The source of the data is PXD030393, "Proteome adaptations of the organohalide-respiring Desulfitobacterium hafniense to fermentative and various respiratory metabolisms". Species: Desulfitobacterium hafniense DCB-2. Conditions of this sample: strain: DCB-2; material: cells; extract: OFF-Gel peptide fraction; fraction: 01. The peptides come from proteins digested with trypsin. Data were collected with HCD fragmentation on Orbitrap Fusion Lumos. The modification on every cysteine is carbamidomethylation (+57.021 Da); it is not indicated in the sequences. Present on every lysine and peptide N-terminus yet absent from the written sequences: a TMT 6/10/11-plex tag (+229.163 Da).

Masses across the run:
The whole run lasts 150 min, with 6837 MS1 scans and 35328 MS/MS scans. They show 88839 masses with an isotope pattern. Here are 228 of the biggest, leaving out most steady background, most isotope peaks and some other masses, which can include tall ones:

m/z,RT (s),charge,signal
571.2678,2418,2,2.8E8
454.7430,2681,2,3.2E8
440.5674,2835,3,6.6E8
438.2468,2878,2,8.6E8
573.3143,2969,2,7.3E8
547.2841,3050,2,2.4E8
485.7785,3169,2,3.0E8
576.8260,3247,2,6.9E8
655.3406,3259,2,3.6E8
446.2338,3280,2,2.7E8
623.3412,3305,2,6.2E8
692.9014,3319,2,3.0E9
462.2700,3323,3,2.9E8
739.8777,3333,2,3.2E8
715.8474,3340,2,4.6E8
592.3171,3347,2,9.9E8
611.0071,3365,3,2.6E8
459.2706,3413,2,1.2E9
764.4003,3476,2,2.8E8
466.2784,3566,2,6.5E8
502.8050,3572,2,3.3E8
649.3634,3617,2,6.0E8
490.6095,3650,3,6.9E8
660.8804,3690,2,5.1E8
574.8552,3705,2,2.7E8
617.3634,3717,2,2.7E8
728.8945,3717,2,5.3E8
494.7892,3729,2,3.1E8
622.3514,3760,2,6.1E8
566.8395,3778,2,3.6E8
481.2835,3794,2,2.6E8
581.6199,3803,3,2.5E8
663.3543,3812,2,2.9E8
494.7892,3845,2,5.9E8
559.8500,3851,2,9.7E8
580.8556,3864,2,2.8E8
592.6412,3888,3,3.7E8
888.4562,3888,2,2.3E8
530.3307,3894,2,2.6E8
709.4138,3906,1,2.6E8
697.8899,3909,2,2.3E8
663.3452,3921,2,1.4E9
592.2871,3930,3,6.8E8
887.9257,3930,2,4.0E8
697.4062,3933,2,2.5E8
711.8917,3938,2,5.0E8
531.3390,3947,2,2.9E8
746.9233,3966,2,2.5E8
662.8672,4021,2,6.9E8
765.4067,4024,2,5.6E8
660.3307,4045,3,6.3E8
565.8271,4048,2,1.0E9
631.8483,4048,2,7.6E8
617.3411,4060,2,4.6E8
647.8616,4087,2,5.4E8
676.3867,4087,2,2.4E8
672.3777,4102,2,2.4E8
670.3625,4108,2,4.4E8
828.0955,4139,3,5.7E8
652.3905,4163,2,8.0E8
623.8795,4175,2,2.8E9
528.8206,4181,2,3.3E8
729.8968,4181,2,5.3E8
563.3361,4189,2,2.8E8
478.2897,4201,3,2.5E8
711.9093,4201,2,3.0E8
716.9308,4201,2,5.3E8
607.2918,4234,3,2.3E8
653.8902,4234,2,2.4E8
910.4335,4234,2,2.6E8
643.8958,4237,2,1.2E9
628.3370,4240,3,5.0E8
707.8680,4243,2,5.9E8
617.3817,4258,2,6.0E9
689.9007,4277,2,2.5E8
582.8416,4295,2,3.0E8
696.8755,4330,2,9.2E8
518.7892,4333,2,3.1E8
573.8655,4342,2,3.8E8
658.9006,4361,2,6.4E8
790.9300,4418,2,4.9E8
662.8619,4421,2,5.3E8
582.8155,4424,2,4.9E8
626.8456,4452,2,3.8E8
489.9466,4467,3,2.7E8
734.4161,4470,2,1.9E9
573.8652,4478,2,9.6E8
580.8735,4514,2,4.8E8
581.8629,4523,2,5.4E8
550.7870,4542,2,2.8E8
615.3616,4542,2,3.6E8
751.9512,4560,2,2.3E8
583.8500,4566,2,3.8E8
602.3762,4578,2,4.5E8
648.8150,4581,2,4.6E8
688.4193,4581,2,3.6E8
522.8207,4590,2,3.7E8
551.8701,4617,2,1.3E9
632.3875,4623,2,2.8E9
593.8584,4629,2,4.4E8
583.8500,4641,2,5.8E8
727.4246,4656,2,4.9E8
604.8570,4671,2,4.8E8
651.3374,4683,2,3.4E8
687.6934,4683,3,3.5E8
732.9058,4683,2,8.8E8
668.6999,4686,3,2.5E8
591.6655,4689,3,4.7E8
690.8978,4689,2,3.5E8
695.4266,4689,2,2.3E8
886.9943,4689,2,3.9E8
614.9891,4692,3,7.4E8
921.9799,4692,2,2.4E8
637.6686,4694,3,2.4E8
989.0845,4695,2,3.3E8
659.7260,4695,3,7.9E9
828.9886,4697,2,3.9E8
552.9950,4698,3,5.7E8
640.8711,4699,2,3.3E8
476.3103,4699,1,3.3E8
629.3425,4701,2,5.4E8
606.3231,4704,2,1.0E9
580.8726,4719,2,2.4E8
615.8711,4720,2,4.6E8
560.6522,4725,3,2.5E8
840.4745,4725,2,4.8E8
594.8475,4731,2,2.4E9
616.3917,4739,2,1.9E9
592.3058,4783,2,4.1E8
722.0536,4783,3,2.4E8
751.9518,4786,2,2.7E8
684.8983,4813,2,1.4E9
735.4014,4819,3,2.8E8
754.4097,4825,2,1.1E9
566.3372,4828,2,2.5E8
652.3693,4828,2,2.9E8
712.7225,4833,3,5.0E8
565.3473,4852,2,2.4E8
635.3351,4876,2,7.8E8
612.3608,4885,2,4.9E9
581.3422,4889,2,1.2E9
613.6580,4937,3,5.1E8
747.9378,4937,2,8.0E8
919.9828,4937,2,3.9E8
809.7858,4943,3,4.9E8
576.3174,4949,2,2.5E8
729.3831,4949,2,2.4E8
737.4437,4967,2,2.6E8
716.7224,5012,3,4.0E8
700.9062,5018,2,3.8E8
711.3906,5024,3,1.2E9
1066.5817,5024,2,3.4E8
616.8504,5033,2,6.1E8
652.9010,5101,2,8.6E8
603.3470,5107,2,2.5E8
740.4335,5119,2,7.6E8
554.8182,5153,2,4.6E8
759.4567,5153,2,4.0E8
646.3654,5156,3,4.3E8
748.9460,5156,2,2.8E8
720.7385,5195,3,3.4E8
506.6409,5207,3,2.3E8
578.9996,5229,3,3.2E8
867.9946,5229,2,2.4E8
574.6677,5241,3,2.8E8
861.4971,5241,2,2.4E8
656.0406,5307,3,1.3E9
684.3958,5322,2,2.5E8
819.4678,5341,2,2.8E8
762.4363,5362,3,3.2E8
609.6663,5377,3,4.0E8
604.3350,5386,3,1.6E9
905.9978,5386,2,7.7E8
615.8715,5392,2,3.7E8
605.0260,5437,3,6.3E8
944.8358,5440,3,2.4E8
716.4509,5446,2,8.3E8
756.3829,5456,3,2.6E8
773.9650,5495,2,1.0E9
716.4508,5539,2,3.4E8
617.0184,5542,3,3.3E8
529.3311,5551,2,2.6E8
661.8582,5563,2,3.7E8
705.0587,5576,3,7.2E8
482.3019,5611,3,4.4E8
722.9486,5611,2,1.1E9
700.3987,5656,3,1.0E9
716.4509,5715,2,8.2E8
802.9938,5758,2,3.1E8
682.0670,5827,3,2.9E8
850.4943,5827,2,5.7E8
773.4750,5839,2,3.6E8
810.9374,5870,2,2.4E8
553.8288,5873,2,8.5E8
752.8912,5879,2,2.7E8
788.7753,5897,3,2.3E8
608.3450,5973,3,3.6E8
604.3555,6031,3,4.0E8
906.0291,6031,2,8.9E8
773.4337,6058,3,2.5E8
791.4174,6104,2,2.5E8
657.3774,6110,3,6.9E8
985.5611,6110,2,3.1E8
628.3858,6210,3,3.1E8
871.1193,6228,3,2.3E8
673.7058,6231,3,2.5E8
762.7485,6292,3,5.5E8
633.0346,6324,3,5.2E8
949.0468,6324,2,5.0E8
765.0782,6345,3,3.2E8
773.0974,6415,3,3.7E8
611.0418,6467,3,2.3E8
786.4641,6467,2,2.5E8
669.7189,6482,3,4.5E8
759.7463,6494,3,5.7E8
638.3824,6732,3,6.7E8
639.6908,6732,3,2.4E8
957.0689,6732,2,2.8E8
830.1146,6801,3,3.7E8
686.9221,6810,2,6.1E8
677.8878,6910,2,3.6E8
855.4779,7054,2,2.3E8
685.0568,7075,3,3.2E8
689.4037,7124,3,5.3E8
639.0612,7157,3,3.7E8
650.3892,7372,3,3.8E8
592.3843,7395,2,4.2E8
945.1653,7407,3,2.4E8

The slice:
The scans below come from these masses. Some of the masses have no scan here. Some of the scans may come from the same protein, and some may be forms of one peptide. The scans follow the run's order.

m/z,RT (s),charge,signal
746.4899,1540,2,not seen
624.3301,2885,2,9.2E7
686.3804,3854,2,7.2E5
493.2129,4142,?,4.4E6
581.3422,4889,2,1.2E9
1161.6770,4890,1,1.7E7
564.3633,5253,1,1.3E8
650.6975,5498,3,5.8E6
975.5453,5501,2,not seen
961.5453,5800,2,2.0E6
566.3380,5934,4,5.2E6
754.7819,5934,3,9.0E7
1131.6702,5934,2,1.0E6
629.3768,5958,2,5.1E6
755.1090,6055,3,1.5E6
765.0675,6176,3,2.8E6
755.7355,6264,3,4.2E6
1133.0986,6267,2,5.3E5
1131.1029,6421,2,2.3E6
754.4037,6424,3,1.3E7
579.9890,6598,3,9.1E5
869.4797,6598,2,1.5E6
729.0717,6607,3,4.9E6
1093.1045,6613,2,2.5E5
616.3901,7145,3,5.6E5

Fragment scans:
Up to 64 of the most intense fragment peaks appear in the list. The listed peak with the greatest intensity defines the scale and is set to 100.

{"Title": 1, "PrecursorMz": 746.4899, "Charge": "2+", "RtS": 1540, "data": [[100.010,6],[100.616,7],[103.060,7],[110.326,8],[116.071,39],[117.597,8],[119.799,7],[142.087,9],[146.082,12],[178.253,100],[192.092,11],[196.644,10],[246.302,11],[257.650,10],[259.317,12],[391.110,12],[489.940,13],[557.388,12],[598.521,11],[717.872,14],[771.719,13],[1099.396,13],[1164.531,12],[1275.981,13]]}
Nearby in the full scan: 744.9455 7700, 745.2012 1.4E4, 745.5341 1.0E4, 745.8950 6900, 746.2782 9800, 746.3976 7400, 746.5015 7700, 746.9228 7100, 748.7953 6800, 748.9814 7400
Putative peptide: no confident match

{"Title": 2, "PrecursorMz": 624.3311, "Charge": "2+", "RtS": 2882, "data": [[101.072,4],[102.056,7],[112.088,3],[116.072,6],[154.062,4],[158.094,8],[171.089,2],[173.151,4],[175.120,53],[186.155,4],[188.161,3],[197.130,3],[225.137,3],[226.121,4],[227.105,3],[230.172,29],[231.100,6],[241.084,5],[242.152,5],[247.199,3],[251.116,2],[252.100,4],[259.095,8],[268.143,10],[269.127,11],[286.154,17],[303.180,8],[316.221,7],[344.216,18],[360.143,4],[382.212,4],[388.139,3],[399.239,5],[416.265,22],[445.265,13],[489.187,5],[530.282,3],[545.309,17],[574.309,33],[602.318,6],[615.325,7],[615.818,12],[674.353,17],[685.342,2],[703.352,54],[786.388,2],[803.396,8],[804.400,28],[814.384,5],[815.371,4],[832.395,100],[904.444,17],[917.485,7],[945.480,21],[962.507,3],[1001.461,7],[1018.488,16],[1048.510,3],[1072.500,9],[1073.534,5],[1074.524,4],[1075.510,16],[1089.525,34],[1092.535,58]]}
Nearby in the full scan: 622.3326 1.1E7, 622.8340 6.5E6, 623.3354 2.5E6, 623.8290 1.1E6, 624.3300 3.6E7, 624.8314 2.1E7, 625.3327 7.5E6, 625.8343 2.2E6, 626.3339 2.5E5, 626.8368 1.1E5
Putative peptide: NTEEEIQR, probability 0.99
Matched peaks: imm Q (101.072); imm E (102.056); imm R-NH3 (112.088); y1-NH3 (158.094); y1 (175.120); tag ion (230.172); TE internal (231.100); EE-H2O internal (241.084); IQ internal (242.152); EE internal (259.095); y2-NH3 (286.154); y2 (303.180); a1 (316.221); b1 (344.216); TEE internal (360.143); EEE internal (388.139); y3-NH3 (399.239); y3 (416.265); b2 (445.265); TEEE internal (489.187); y4 (545.309); b3 (574.309); prec-H2O 2+ (615.325); prec-NH3 2+ (615.818); y5 (674.353); b4-H2O (685.342); b4 (703.352); y6 (803.396); a5 (804.400); b5-H2O (814.384); b5-NH3 (815.371); b5 (832.395); y7 (904.444); a6 (917.485); b6 (945.480); b7 (1073.534)

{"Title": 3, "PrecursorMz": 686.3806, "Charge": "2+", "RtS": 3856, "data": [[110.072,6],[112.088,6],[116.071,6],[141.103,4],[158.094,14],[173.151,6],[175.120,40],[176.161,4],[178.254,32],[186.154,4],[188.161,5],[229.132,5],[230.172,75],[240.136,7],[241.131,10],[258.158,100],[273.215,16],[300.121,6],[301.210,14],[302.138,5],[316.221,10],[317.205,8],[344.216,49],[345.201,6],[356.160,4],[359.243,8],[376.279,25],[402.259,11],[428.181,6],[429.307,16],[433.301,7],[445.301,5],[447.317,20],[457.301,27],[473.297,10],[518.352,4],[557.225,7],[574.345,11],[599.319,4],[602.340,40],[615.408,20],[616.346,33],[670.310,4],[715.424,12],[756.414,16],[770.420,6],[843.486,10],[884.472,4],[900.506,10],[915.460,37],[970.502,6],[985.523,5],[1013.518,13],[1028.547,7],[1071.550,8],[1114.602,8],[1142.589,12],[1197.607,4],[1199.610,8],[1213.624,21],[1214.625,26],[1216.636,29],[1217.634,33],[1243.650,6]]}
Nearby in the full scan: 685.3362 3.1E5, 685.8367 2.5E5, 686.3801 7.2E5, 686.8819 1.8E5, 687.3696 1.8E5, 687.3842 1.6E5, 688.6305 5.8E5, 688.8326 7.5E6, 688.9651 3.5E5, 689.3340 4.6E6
Putative peptide: NIPSDQEIAR, probability 0.99
Matched peaks: imm R-NH3 (112.088); y1-NH3 (158.094); y1 (175.120); y2-NH3 (229.132); tag ion (230.172); PSD internal (300.121); a1 (316.221); b1 (344.216); y3 (359.243); PSDQ internal (428.181); a2 (429.307); b2 (457.301); PSDQE internal (557.225); y5-NH3 (599.319); y5 (616.346); PSDQEI internal (670.310); b5 (756.414); b6 (884.472); y8 (915.460); a7 (985.523); b7 (1013.518); y9 (1028.547)

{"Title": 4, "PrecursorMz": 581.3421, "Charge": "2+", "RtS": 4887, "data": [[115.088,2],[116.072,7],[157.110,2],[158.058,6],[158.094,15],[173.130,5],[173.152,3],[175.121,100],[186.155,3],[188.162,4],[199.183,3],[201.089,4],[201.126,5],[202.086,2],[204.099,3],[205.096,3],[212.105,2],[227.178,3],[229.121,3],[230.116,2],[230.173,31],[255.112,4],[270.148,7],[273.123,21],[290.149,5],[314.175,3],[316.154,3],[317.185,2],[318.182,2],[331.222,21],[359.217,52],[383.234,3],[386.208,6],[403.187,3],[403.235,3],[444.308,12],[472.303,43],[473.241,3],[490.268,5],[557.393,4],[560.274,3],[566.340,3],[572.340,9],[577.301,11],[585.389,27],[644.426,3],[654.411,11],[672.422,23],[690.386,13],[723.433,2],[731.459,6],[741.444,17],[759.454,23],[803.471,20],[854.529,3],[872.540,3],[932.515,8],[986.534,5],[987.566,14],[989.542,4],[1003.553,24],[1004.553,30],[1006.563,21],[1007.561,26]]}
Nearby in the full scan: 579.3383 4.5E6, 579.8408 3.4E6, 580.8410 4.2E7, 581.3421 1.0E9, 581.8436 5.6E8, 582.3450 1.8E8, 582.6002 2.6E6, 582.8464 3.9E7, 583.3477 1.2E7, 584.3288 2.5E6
Putative peptide: EILSSLDR, probability 0.99
Matched peaks: y1-H2O (157.110); y1-NH3 (158.094); LS-CO internal (173.130); y1 (175.121); IL-CO internal (199.183); LS internal (201.126); IL internal (227.178); LD internal (229.121); tag ion (230.173); y2-NH3 (273.123); y2 (290.149); SLD internal (316.154); a1 (331.222); b1 (359.217); y3-NH3 (386.208); SSLD internal (403.187); y3 (403.235); a2 (444.308); b2 (472.303); y4-NH3 (473.241); y4 (490.268); a3 (557.393); y5-NH3 (560.274); prec-H2O 2+ (572.340); y5 (577.301); b3 (585.389); a4 (644.426); b4-H2O (654.411); b4 (672.422); y6 (690.386); a5 (731.459); b5-H2O (741.444); b5 (759.454); y7 (803.471); b6-H2O (854.529); b6 (872.540); b7 (987.566)

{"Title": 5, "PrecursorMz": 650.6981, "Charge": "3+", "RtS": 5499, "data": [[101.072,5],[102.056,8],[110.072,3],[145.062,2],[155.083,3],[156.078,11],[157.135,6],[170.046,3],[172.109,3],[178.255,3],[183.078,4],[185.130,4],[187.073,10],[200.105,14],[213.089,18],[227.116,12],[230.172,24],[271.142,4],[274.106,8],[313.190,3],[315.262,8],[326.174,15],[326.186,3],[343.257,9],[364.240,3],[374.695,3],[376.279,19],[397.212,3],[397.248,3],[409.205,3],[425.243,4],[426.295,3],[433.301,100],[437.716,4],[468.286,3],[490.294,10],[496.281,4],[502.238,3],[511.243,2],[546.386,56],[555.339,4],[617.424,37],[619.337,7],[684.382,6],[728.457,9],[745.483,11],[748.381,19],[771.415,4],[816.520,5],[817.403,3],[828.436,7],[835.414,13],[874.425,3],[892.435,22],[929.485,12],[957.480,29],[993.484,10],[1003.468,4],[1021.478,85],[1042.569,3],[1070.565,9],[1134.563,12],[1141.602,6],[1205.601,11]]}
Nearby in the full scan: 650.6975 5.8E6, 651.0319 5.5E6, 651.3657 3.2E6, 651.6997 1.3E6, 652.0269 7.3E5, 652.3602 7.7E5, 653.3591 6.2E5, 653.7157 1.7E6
Putative peptide: IM(+15.99)EESGELAQAIGK, probability 0.99
Matched peaks: imm Q (101.072); imm E (102.056); SG internal (145.062); LA-CO internal (157.135); AQ-CO internal (172.109); LA internal (185.130); GE internal (187.073); AQ internal (200.105); tag ion (230.172); AQA internal (271.142); ESG internal (274.106); LAQ internal (313.190); a1 (315.262); b1 (343.257); y1 (376.279); b2-CH4SO (426.295); y2 (433.301); b2 (490.294); y3 (546.386); b3-CH4SO (555.339); y4 (617.424); b3 (619.337); b4-CH4SO (684.382); y5-NH3 (728.457); y5 (745.483); b4 (748.381); b5-CH4SO (771.415); y6 (816.520); b5-H2O (817.403); b6-CH4SO (828.436); b5 (835.414); b6-H2O (874.425); b6 (892.435); b7-CH4SO (957.480); a7 (993.484); b7-H2O (1003.468); b7 (1021.478); b8-CH4SO (1070.565); b8 (1134.563); b9-CH4SO (1141.602); b9 (1205.601)

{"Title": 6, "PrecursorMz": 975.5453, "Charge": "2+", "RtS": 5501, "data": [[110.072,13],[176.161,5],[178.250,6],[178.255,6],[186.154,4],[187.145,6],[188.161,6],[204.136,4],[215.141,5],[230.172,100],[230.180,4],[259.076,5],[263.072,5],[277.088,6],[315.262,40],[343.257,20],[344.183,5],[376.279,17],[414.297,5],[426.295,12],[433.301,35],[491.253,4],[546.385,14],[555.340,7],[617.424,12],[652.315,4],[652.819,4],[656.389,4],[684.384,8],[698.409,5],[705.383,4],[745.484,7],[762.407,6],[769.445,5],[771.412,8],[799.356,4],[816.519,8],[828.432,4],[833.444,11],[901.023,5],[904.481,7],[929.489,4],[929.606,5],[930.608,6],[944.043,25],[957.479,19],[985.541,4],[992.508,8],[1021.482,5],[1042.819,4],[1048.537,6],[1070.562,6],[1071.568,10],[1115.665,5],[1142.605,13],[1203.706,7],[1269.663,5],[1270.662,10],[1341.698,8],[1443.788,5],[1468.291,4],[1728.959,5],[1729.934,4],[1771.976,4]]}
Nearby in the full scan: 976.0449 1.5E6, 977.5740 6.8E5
Same neutral mass as scan 5, at another charge and at about the same time. Shared peaks include scan 5's b1, b7, y1, y2, y3, y4, y5 and y6.
Putative peptide: IM(+15.99)EESGELAQAIGK, probability 0.99
Matched peaks: tag ion (230.172); a1 (315.262); b1 (343.257); y1 (376.279); b2-CH4SO (426.295); y2 (433.301); y3 (546.385); b3-CH4SO (555.340); y4 (617.424); b4-CH4SO (684.384); y5 (745.484); b5-CH4SO (771.412); y6 (816.519); b6-CH4SO (828.432); y7 (929.606); b7-CH4SO (957.479); b7 (1021.482); b8-CH4SO (1070.562); y9 (1115.665); b10-CH4SO (1269.663)

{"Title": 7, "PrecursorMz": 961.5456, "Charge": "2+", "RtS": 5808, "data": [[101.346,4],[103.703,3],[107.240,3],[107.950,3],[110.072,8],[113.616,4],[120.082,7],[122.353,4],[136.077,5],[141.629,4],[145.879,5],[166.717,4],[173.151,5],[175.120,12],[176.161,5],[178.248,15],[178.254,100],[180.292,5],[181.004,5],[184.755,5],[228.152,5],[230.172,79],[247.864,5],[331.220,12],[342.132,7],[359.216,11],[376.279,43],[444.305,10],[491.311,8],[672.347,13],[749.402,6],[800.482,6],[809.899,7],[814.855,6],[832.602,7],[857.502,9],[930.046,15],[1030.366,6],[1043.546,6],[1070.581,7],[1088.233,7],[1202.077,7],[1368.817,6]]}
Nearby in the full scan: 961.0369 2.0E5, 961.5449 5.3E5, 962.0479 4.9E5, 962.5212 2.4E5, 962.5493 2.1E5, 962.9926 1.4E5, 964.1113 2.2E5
Putative peptide: no peptide assigned

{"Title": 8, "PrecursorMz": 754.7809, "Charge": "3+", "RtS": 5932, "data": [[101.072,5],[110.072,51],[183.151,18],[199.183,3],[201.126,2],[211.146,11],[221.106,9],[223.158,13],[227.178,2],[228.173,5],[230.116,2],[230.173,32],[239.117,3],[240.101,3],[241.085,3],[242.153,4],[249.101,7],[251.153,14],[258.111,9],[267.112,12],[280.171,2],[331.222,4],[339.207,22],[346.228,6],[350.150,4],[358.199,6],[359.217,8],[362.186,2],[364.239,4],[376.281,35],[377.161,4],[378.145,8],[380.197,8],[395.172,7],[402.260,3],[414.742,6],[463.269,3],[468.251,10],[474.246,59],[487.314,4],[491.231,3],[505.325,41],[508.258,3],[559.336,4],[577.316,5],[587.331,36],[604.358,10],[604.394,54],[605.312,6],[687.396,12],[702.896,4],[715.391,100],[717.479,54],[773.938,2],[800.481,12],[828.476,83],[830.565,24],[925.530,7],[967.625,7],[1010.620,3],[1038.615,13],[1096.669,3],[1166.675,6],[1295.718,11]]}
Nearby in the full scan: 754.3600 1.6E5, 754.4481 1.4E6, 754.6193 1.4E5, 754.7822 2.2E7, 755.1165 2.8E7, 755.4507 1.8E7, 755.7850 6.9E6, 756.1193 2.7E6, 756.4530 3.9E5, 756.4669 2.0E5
Putative peptide: EDIQLPIQEHLIVEK, probability 0.99
Matched peaks: imm Q (101.072); imm H (110.072); LP-CO internal (183.151); LI-CO internal (199.183); LP internal (211.146); HL-CO internal (223.158); LI internal (227.178); QE-CO internal (230.116); tag ion (230.173); EH-CO internal (239.117); QE-H2O internal (240.101); IQ internal (242.153); EH-H2O internal (249.101); HL internal (251.153); QE internal (258.111); EH internal (267.112); a1 (331.222); QLP internal (339.207); b1 (359.217); EHL-H2O internal (362.186); HLI internal (364.239); y1 (376.281); QEH-H2O internal (377.161); EHL internal (380.197); QEH internal (395.172); PIQE internal (468.251); b2 (474.246); y2-H2O (487.314); y2 (505.325); IQEH internal (508.258); a3 (559.336); b3 (587.331); y8-NH3 2+ (604.358); y3 (604.394); PIQEH internal (605.312); a4 (687.396); b4 (715.391); y4 (717.479); a5 (800.481); b5 (828.476); y5 (830.565); b6 (925.530); y6 (967.625); a7 (1010.620); b7 (1038.615); y7 (1096.669); b8 (1166.675); b9 (1295.718)

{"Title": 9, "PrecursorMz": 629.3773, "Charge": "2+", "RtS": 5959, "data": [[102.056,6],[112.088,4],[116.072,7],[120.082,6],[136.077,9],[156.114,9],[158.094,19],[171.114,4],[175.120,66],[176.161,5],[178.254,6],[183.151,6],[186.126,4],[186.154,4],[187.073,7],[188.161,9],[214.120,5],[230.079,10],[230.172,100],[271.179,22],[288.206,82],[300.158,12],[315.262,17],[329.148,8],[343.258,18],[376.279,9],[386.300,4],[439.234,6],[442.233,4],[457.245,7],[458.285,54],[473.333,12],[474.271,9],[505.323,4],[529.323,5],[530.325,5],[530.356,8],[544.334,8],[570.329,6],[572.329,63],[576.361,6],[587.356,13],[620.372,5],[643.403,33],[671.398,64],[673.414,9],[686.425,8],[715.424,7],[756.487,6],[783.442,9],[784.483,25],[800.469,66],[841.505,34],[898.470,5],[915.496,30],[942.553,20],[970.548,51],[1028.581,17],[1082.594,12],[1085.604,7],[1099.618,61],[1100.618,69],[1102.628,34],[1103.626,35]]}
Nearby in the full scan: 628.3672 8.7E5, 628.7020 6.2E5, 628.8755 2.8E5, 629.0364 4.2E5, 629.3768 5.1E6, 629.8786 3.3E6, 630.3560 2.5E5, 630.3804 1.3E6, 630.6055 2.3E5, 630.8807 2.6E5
Putative peptide: LDNVLGELR, probability 0.99
Matched peaks: imm E (102.056); imm R-NH3 (112.088); y1-NH3 (158.094); LG internal (171.114); y1 (175.120); NV-CO internal (186.126); GE internal (187.073); NV internal (214.120); DN internal (230.079); tag ion (230.172); y2-NH3 (271.179); y2 (288.206); LGE internal (300.158); a1 (315.262); DNV internal (329.148); b1 (343.258); DNVL internal (442.233); y4-NH3 (457.245); b2 (458.285); y4 (474.271); a3 (544.334); y5-NH3 (570.329); b3 (572.329); y5 (587.356); prec-H2O 2+ (620.372); a4 (643.403); b4 (671.398); y6 (686.425); a5 (756.487); y7-NH3 (783.442); b5 (784.483); y7 (800.469); b6 (841.505); y8-NH3 (898.470); y8 (915.496); a7 (942.553); b7 (970.548)

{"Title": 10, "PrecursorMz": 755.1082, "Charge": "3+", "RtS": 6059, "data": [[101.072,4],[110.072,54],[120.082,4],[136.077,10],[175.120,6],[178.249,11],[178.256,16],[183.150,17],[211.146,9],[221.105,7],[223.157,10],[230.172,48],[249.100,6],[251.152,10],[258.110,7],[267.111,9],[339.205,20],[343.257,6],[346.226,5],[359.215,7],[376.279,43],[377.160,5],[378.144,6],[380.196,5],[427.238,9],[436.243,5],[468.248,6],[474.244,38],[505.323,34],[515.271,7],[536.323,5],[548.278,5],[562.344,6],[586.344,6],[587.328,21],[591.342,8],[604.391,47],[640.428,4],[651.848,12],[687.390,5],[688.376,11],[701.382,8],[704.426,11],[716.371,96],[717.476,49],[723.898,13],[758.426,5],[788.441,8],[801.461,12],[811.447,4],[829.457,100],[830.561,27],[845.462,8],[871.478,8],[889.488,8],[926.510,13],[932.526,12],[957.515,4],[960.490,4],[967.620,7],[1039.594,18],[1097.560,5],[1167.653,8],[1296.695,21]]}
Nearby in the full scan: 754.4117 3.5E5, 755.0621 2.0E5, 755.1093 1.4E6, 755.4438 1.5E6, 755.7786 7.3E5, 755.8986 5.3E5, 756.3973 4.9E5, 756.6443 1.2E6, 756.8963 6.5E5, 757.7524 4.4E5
Relative to scan 8, this peptide measures about 0.98 Da heavier. The peaks in common include that scan's b2, b3, y1, y2, y3, y4, y5 and y6. Moved by the same mass: that scan's b4 to 716.371, b5 to 829.457, b6 to 926.510, b7 to 1039.594, b8 to 1167.653.
Putative peptide: EDIQ(+0.98)LPIQEHLIVEK, probability 0.99
Matched peaks: imm Q (101.072); imm H (110.072); LP-CO internal (183.150); LP internal (211.146); HL-CO internal (223.157); tag ion (230.172); EH-H2O internal (249.100); HL internal (251.152); QE internal (258.110); EH internal (267.111); PIQ internal (339.205); b1 (359.215); y1 (376.279); EHL internal (380.196); PIQE internal (468.248); b2 (474.244); y2 (505.323); b3 (587.328); y3 (604.391); a4 (688.376); b4 (716.371); y4 (717.476); a5 (801.461); b5-H2O (811.447); b5 (829.457); y5 (830.561); b6 (926.510); y6 (967.620); b7 (1039.594); b8 (1167.653); b9 (1296.695)

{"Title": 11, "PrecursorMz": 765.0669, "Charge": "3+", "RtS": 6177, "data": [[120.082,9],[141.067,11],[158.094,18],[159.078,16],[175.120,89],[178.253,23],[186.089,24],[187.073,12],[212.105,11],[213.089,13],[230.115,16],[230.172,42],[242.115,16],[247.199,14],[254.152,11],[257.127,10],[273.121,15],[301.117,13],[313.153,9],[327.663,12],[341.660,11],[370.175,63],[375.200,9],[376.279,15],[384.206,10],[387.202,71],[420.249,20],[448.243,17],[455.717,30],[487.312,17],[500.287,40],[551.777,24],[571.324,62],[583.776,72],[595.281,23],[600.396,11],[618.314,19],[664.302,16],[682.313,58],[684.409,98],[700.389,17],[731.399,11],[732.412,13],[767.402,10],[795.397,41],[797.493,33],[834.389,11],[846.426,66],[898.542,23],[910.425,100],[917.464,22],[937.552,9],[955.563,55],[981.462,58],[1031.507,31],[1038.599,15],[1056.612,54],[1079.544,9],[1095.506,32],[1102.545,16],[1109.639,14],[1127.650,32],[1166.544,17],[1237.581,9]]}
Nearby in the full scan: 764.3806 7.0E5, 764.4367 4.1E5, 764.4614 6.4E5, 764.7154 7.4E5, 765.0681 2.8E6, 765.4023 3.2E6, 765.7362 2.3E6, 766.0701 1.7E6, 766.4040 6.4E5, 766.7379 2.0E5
Putative peptide: W(+31.99)M(+15.99)SLDANAATGTIIALPDR, probability 0.90
Matched peaks: TG-H2O internal (141.067); y1-NH3 (158.094); TG internal (159.078); y1 (175.120); AN internal (186.089); DA internal (187.073); ATG-H2O internal (212.105); PD internal (213.089); ATG internal (230.115); tag ion (230.172); ANA internal (257.127); y2-NH3 (273.121); DAN internal (301.117); y3-NH3 (370.175); y3 (387.202); a1 (420.249); b1 (448.243); y4 (500.287); y5 (571.324); b2 (595.281); b3-CH4SO (618.314); b3-H2O (664.302); b3 (682.313); y6 (684.409); b4-CH4SO (731.399); a4 (767.402); b4 (795.397); y7 (797.493); b5-CH4SO (846.426); y8 (898.542); b5 (910.425); b6-CH4SO (917.464); y9-H2O (937.552); y9 (955.563); b6 (981.462); b7-CH4SO (1031.507); y10-H2O (1038.599); y10 (1056.612); b7 (1095.506); b8-CH4SO (1102.545); y11-H2O (1109.639); y11 (1127.650); b8 (1166.544); b9 (1237.581)

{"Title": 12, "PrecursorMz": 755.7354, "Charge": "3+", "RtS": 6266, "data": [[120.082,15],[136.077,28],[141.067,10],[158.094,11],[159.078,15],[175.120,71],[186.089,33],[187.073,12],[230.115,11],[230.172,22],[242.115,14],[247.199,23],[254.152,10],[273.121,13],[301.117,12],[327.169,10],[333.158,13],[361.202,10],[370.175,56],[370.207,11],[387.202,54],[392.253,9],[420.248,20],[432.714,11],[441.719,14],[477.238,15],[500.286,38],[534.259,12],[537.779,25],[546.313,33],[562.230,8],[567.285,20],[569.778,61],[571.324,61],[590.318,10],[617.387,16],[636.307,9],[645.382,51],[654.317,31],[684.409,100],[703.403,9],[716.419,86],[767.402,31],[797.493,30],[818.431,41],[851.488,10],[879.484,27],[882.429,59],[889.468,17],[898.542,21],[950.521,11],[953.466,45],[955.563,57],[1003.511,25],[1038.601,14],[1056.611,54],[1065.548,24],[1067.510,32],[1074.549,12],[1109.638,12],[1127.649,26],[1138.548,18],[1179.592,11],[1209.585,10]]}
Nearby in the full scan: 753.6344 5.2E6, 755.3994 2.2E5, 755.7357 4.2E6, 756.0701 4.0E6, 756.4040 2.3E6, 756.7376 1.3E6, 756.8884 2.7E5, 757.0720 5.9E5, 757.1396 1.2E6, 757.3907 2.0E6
Against scan 11, this peptide measures about 27.99 Da lighter. The peaks in common include scan 11's y4, y5, y6, y7, y8, y9, y10 and y11. Moved by the same mass: that scan's b1 to 420.248, b2 to 567.285, b3 to 654.317, b4 to 767.402, b5 to 882.429.
Putative peptide: W(+3.99)M(+15.99)SLDANAATGTIIALPDR, probability 0.90
Matched peaks: TG-H2O internal (141.067); y1-NH3 (158.094); TG internal (159.078); y1 (175.120); AN internal (186.089); DA internal (187.073); ATG internal (230.115); tag ion (230.172); y2-NH3 (273.121); DAN internal (301.117); y3-NH3 (370.175); y3 (387.202); a1 (392.253); b1 (420.248); y4 (500.286); b2 (567.285); y5 (571.324); b3-CH4SO (590.318); b3-H2O (636.307); b3 (654.317); y6 (684.409); b4-CH4SO (703.403); b4 (767.402); y7 (797.493); b5-CH4SO (818.431); b5 (882.429); b6-CH4SO (889.468); y8 (898.542); b6 (953.466); y9 (955.563); b7-CH4SO (1003.511); y10-H2O (1038.601); y10 (1056.611); b7 (1067.510); b8-CH4SO (1074.549); y11-H2O (1109.638); y11 (1127.649); b8 (1138.548); b9 (1209.585)

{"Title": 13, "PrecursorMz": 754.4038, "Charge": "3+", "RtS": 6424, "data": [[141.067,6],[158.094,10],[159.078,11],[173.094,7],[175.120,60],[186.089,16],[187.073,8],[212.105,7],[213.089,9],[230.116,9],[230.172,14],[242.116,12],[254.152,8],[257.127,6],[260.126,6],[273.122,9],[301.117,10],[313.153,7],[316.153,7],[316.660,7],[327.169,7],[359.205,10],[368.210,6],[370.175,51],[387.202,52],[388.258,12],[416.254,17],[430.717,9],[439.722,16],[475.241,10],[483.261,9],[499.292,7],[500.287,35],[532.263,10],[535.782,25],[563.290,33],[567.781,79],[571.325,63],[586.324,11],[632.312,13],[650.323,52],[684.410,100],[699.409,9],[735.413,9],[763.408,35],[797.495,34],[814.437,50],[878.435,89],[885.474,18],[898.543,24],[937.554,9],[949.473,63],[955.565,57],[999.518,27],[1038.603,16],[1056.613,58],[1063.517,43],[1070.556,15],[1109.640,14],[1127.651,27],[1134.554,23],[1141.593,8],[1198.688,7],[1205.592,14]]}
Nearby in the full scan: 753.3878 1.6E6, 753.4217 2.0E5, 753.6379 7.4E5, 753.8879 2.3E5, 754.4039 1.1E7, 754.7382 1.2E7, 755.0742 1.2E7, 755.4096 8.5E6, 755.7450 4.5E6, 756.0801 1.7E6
Relative to scan 12, this peptide measures about 3.99 Da lighter. Recurring here: that scan's y4, y5, y6, y7, y8, y9, y10 and y11. Shifted by that mass: that scan's b1 to 416.254, b2 to 563.290, b3 to 650.323, b4 to 763.408, b5 to 878.435.
Putative peptide: WM(+15.99)SLDANAATGTIIALPDR, probability 0.99
Matched peaks: TG-H2O internal (141.067); y1-NH3 (158.094); TG internal (159.078); AT internal (173.094); y1 (175.120); AN internal (186.089); DA internal (187.073); ATG-H2O internal (212.105); PD internal (213.089); ATG internal (230.116); tag ion (230.172); TGT-H2O internal (242.116); ANA internal (257.127); TGT internal (260.126); y2-NH3 (273.122); DAN internal (301.117); SLD internal (316.153); y3-NH3 (370.175); y3 (387.202); a1 (388.258); b1 (416.254); y4-NH3 (483.261); b2-CH4SO (499.292); y4 (500.287); b2 (563.290); y5 (571.325); b3-CH4SO (586.324); b3-H2O (632.312); b3 (650.323); y6 (684.410); b4-CH4SO (699.409); a4 (735.413); b4 (763.408); y7 (797.495); b5-CH4SO (814.437); b5 (878.435); b6-CH4SO (885.474); y8 (898.543); y9-H2O (937.554); b6 (949.473); y9 (955.565); b7-CH4SO (999.518); y10-H2O (1038.603); y10 (1056.613); b7 (1063.517); b8-CH4SO (1070.556); y11-H2O (1109.640); y11 (1127.651); b8 (1134.554); b9-CH4SO (1141.593); y12 (1198.688); b9 (1205.592)

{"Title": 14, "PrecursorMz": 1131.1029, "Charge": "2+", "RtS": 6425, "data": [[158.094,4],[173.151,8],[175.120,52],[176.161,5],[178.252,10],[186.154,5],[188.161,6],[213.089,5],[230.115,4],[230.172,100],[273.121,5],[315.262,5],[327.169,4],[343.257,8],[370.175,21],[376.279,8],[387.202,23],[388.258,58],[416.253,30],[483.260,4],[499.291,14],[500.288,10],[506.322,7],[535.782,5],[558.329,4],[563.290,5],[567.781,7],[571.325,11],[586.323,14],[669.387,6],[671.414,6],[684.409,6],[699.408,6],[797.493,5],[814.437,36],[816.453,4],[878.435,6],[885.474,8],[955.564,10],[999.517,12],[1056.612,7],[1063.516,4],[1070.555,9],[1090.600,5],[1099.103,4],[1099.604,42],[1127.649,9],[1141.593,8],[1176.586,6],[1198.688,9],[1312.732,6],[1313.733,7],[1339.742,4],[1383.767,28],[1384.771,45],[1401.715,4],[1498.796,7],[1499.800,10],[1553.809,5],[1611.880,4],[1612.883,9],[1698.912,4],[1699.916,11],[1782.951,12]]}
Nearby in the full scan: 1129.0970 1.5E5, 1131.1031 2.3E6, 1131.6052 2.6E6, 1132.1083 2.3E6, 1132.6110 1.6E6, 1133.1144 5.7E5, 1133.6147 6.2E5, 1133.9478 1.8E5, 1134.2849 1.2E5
The same neutral mass as scan 13, in a different charge state and at about the same time. The peaks in common include scan 13's y4, y5, y6, y7, y9, y10, y11 and y12.
Putative peptide: WM(+15.99)SLDANAATGTIIALPDR, probability 0.99
Matched peaks: y1-NH3 (158.094); y1 (175.120); PD internal (213.089); ATG internal (230.115); tag ion (230.172); y2-NH3 (273.121); y3-NH3 (370.175); y3 (387.202); a1 (388.258); b1 (416.253); y4-NH3 (483.260); b2-CH4SO (499.291); y4 (500.288); b2 (563.290); y5 (571.325); b3-CH4SO (586.323); y6 (684.409); b4-CH4SO (699.408); y7 (797.493); b5-CH4SO (814.437); b5 (878.435); b6-CH4SO (885.474); y9 (955.564); b7-CH4SO (999.517); y10 (1056.612); b7 (1063.516); b8-CH4SO (1070.555); prec-CH4SO 2+ (1099.103); y11 (1127.649); b9-CH4SO (1141.593); y12 (1198.688); y13 (1312.732); y13 iso1 (1313.733); y14 (1383.767); y14 iso1 (1384.771); y15 (1498.796); y15 iso1 (1499.800); y16 (1611.880); y17 (1698.912)

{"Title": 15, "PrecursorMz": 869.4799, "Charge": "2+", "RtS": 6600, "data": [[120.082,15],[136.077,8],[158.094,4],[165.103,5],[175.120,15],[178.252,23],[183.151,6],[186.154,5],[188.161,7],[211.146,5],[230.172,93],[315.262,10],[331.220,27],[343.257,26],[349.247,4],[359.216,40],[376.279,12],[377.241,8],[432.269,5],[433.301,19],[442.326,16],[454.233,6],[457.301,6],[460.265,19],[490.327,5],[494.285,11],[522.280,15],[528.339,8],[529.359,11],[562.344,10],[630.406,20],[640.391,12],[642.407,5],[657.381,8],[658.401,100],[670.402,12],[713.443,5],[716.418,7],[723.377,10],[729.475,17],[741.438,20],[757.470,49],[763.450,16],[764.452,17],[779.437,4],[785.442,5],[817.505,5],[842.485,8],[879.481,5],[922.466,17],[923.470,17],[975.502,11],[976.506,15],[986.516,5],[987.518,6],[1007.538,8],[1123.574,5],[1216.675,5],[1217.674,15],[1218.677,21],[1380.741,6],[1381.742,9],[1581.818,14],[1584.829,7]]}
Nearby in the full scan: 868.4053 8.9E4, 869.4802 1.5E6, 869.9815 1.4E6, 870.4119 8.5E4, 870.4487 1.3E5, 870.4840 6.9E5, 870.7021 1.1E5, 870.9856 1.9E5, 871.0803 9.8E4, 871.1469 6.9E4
Putative peptide: EYPIGADFLTNLR, probability 0.90
Matched peaks: imm F (120.082); imm Y (136.077); y1-NH3 (158.094); y1 (175.120); tag ion (230.172); a1 (331.220); b1 (359.216); a2 (494.285); b2 (522.280); y6 (763.450); b7 (975.502); y11 (1216.675)

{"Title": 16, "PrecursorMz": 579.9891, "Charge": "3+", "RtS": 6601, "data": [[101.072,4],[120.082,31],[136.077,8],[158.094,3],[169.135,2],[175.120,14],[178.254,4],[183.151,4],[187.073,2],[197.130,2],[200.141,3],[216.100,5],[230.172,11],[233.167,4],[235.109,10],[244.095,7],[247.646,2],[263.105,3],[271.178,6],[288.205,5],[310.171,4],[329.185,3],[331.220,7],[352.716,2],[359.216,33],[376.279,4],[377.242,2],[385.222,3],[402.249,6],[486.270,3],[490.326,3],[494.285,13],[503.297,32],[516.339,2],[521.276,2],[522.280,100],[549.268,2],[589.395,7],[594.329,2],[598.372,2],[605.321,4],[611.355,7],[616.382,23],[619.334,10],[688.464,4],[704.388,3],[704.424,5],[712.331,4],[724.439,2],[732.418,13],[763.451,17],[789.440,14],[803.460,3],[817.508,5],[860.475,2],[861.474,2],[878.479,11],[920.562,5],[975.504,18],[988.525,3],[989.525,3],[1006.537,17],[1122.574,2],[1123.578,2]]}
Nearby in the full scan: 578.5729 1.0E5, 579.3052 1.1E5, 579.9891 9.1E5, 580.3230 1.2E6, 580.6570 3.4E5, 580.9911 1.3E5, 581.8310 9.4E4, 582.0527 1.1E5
Same neutral mass as scan 15, at another charge and at about the same time. The peaks in common include that scan's b1, b2, b7, y1 and y6.
Putative peptide: EYPIGADFLTNLR, probability 0.99
Matched peaks: imm F (120.082); imm Y (136.077); y1-NH3 (158.094); y1 (175.120); AD internal (187.073); TN internal (216.100); tag ion (230.172); DF-CO internal (235.109); GAD internal (244.095); DF internal (263.105); y2-NH3 (271.178); y2 (288.205); LTN internal (329.185); a1 (331.220); b1 (359.216); y3-NH3 (385.222); y3 (402.249); y4-NH3 (486.270); a2 (494.285); y4 (503.297); b2 (522.280); y5-H2O (598.372); y5 (616.382); b3 (619.334); a4 (704.424); b4 (732.418); y6 (763.451); b5 (789.440); b6 (860.475); b6 iso1 (861.474); y7 (878.479); b7 (975.504); y9-H2O (988.525); y9-H2O iso1 (989.525); y9 (1006.537); b8 (1122.574); b8 iso1 (1123.578)

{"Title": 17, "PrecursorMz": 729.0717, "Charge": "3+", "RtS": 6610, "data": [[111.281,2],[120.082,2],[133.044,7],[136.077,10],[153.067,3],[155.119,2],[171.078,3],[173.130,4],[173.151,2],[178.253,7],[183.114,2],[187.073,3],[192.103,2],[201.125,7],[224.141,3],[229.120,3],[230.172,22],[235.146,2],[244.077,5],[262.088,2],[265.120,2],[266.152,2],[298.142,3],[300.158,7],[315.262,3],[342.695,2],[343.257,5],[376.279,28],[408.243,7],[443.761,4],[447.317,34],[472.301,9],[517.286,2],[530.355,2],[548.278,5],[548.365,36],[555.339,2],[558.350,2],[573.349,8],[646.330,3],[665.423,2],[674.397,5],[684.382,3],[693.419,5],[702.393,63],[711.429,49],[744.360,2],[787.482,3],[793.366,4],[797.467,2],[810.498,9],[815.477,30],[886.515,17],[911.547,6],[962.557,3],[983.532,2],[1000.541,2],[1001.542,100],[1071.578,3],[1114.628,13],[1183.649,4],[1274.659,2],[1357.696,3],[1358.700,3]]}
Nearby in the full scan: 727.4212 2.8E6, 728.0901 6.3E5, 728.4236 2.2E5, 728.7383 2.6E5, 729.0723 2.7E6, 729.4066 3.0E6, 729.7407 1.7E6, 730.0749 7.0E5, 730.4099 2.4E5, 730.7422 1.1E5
Putative peptide: IETELADLCTVYTAK, probability 0.99
Matched peaks: imm C(cam) (133.044); imm Y (136.077); TV-CO internal (173.130); TV-H2O internal (183.114); AD internal (187.073); TV internal (201.125); DL internal (229.120); tag ion (230.172); CT-H2O internal (244.077); CT internal (262.088); YT internal (265.120); LAD internal (300.158); a1 (315.262); b1 (343.257); y1 (376.279); y2 (447.317); b2 (472.301); y3-H2O (530.355); y3 (548.365); b3-H2O (555.339); b3 (573.349); a4 (674.397); b4-H2O (684.382); y4-H2O (693.419); b4 (702.393); y4 (711.429); a5 (787.482); b5-H2O (797.467); y5 (810.498); b5 (815.477); b6 (886.515); y6 (911.547); b7-H2O (983.532); b7 (1001.542); y7 (1071.578); b8 (1114.628); b9 (1274.659); b10-H2O (1357.696); b10-H2O iso1 (1358.700)

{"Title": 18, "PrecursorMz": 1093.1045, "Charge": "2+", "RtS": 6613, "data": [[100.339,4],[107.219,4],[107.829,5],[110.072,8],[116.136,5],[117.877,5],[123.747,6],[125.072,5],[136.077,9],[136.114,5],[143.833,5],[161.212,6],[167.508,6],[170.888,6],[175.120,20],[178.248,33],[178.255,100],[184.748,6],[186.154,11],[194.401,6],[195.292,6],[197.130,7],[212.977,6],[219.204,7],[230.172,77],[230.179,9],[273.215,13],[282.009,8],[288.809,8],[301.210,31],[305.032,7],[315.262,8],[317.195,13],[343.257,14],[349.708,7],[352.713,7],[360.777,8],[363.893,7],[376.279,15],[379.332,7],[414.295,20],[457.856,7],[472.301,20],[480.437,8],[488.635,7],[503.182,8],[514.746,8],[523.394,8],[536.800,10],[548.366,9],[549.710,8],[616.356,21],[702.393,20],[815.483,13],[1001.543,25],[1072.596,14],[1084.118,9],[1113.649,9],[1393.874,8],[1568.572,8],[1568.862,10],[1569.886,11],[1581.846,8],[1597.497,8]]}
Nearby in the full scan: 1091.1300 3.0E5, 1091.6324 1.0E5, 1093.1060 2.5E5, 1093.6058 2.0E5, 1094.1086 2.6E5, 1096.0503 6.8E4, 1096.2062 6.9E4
The same neutral mass as scan 17, at another charge and at about the same time. The peaks in common include scan 17's b1, b2, b4, b5, b7, y1 and y3.
Putative peptide: IETELADLCTVYTAK, probability 0.99
Matched peaks: imm Y (136.077); tag ion (230.172); a1 (315.262); b1 (343.257); y1 (376.279); b2 (472.301); y3 (548.366); b4 (702.393); b5 (815.483); b7 (1001.543)

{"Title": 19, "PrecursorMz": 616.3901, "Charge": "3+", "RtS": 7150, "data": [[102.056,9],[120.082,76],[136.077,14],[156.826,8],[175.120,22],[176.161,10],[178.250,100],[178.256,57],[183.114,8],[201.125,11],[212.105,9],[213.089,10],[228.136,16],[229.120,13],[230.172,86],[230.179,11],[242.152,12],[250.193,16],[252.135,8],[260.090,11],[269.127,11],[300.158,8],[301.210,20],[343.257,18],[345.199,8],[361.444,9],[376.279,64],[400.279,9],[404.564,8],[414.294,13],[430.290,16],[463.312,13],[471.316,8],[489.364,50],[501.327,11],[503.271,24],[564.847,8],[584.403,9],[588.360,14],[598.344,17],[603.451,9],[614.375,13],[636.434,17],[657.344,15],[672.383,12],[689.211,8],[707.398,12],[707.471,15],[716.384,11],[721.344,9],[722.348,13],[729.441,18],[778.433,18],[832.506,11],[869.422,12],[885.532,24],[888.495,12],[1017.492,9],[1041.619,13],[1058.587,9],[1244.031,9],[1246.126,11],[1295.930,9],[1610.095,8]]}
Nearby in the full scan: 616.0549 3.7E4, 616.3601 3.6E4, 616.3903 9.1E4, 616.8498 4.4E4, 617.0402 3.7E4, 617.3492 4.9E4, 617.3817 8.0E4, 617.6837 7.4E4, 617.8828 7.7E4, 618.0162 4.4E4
Putative peptide: IAISDVGVGVAFLK, probability 0.98
Matched peaks: imm F (120.082); GVA internal (228.136); tag ion (230.172); b1 (343.257); y1 (376.279); b2 (414.294); y2 (489.364); y3 (636.434); y4 (707.471); b5 (729.441); b7 (885.532); b9 (1041.619)

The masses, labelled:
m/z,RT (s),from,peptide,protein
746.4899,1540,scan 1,unassigned,-
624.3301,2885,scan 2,NTEEEIQR,Formiminotransferase-cyclodeaminase (B8FUX7)
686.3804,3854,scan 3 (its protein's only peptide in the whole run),NIPSDQEIAR,Extracellular ligand-binding receptor (B8FZ96) (rests on one peptide)
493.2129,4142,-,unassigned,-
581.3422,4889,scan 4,EILSSLDR,rpsD
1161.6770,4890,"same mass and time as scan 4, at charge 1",EILSSLDR,rpsD
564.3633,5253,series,"probably an ethoxylated polymer, one of a series with steps of C2H4O",-
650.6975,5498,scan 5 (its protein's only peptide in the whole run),IM(+15.99)EESGELAQAIGK,MazG nucleotide pyrophosphohydrolase (B8FVM9) (rests on one peptide)
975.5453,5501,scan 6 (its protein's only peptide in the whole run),IM(+15.99)EESGELAQAIGK,MazG nucleotide pyrophosphohydrolase (B8FVM9) (rests on one peptide)
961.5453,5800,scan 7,unassigned,-
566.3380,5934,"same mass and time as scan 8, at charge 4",EDIQLPIQEHLIVEK,rpsD
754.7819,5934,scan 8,EDIQLPIQEHLIVEK,rpsD
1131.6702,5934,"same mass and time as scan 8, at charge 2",EDIQLPIQEHLIVEK,rpsD
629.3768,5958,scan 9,LDNVLGELR,ABC transporter related (B8FUJ6)
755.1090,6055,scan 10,EDIQ(+0.98)LPIQEHLIVEK,rpsD
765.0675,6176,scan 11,W(+31.99)M(+15.99)SLDANAATGTIIALPDR,rpsD
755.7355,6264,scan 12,W(+3.99)M(+15.99)SLDANAATGTIIALPDR,rpsD
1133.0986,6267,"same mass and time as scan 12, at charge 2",W(+3.99)M(+15.99)SLDANAATGTIIALPDR,rpsD
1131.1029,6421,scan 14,WM(+15.99)SLDANAATGTIIALPDR,rpsD
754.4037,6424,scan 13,WM(+15.99)SLDANAATGTIIALPDR,rpsD
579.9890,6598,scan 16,EYPIGADFLTNLR,ABC transporter related (B8FUJ6)
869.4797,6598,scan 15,EYPIGADFLTNLR,ABC transporter related (B8FUJ6)
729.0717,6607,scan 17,IETELADLCTVYTAK,Formiminotransferase-cyclodeaminase (B8FUX7)
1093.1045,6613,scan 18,IETELADLCTVYTAK,Formiminotransferase-cyclodeaminase (B8FUX7)
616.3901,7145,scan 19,IAISDVGVGVAFLK,Formiminotransferase-cyclodeaminase (B8FUX7)

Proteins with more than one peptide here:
- Scans 2, 17, 18 and 19: 3 peptides of Formiminotransferase-cyclodeaminase (Dhaf_0556, B8FUX7). These scans cover residues 94-101, 141-154 and 180-194 of its 212 residues.
- Scans 4, 8, 10, 11, 12, 13 and 14: 3 peptides of Small ribosomal subunit protein uS4 (rpsD, B8G1Z3). These scans cover residues 160-167 and 172-205 of its 208 residues.
- Scans 9, 15 and 16: 2 peptides of ABC transporter related (Dhaf_4261, B8FUJ6). These scans cover residues 21-33 and 316-324 of its 343 residues.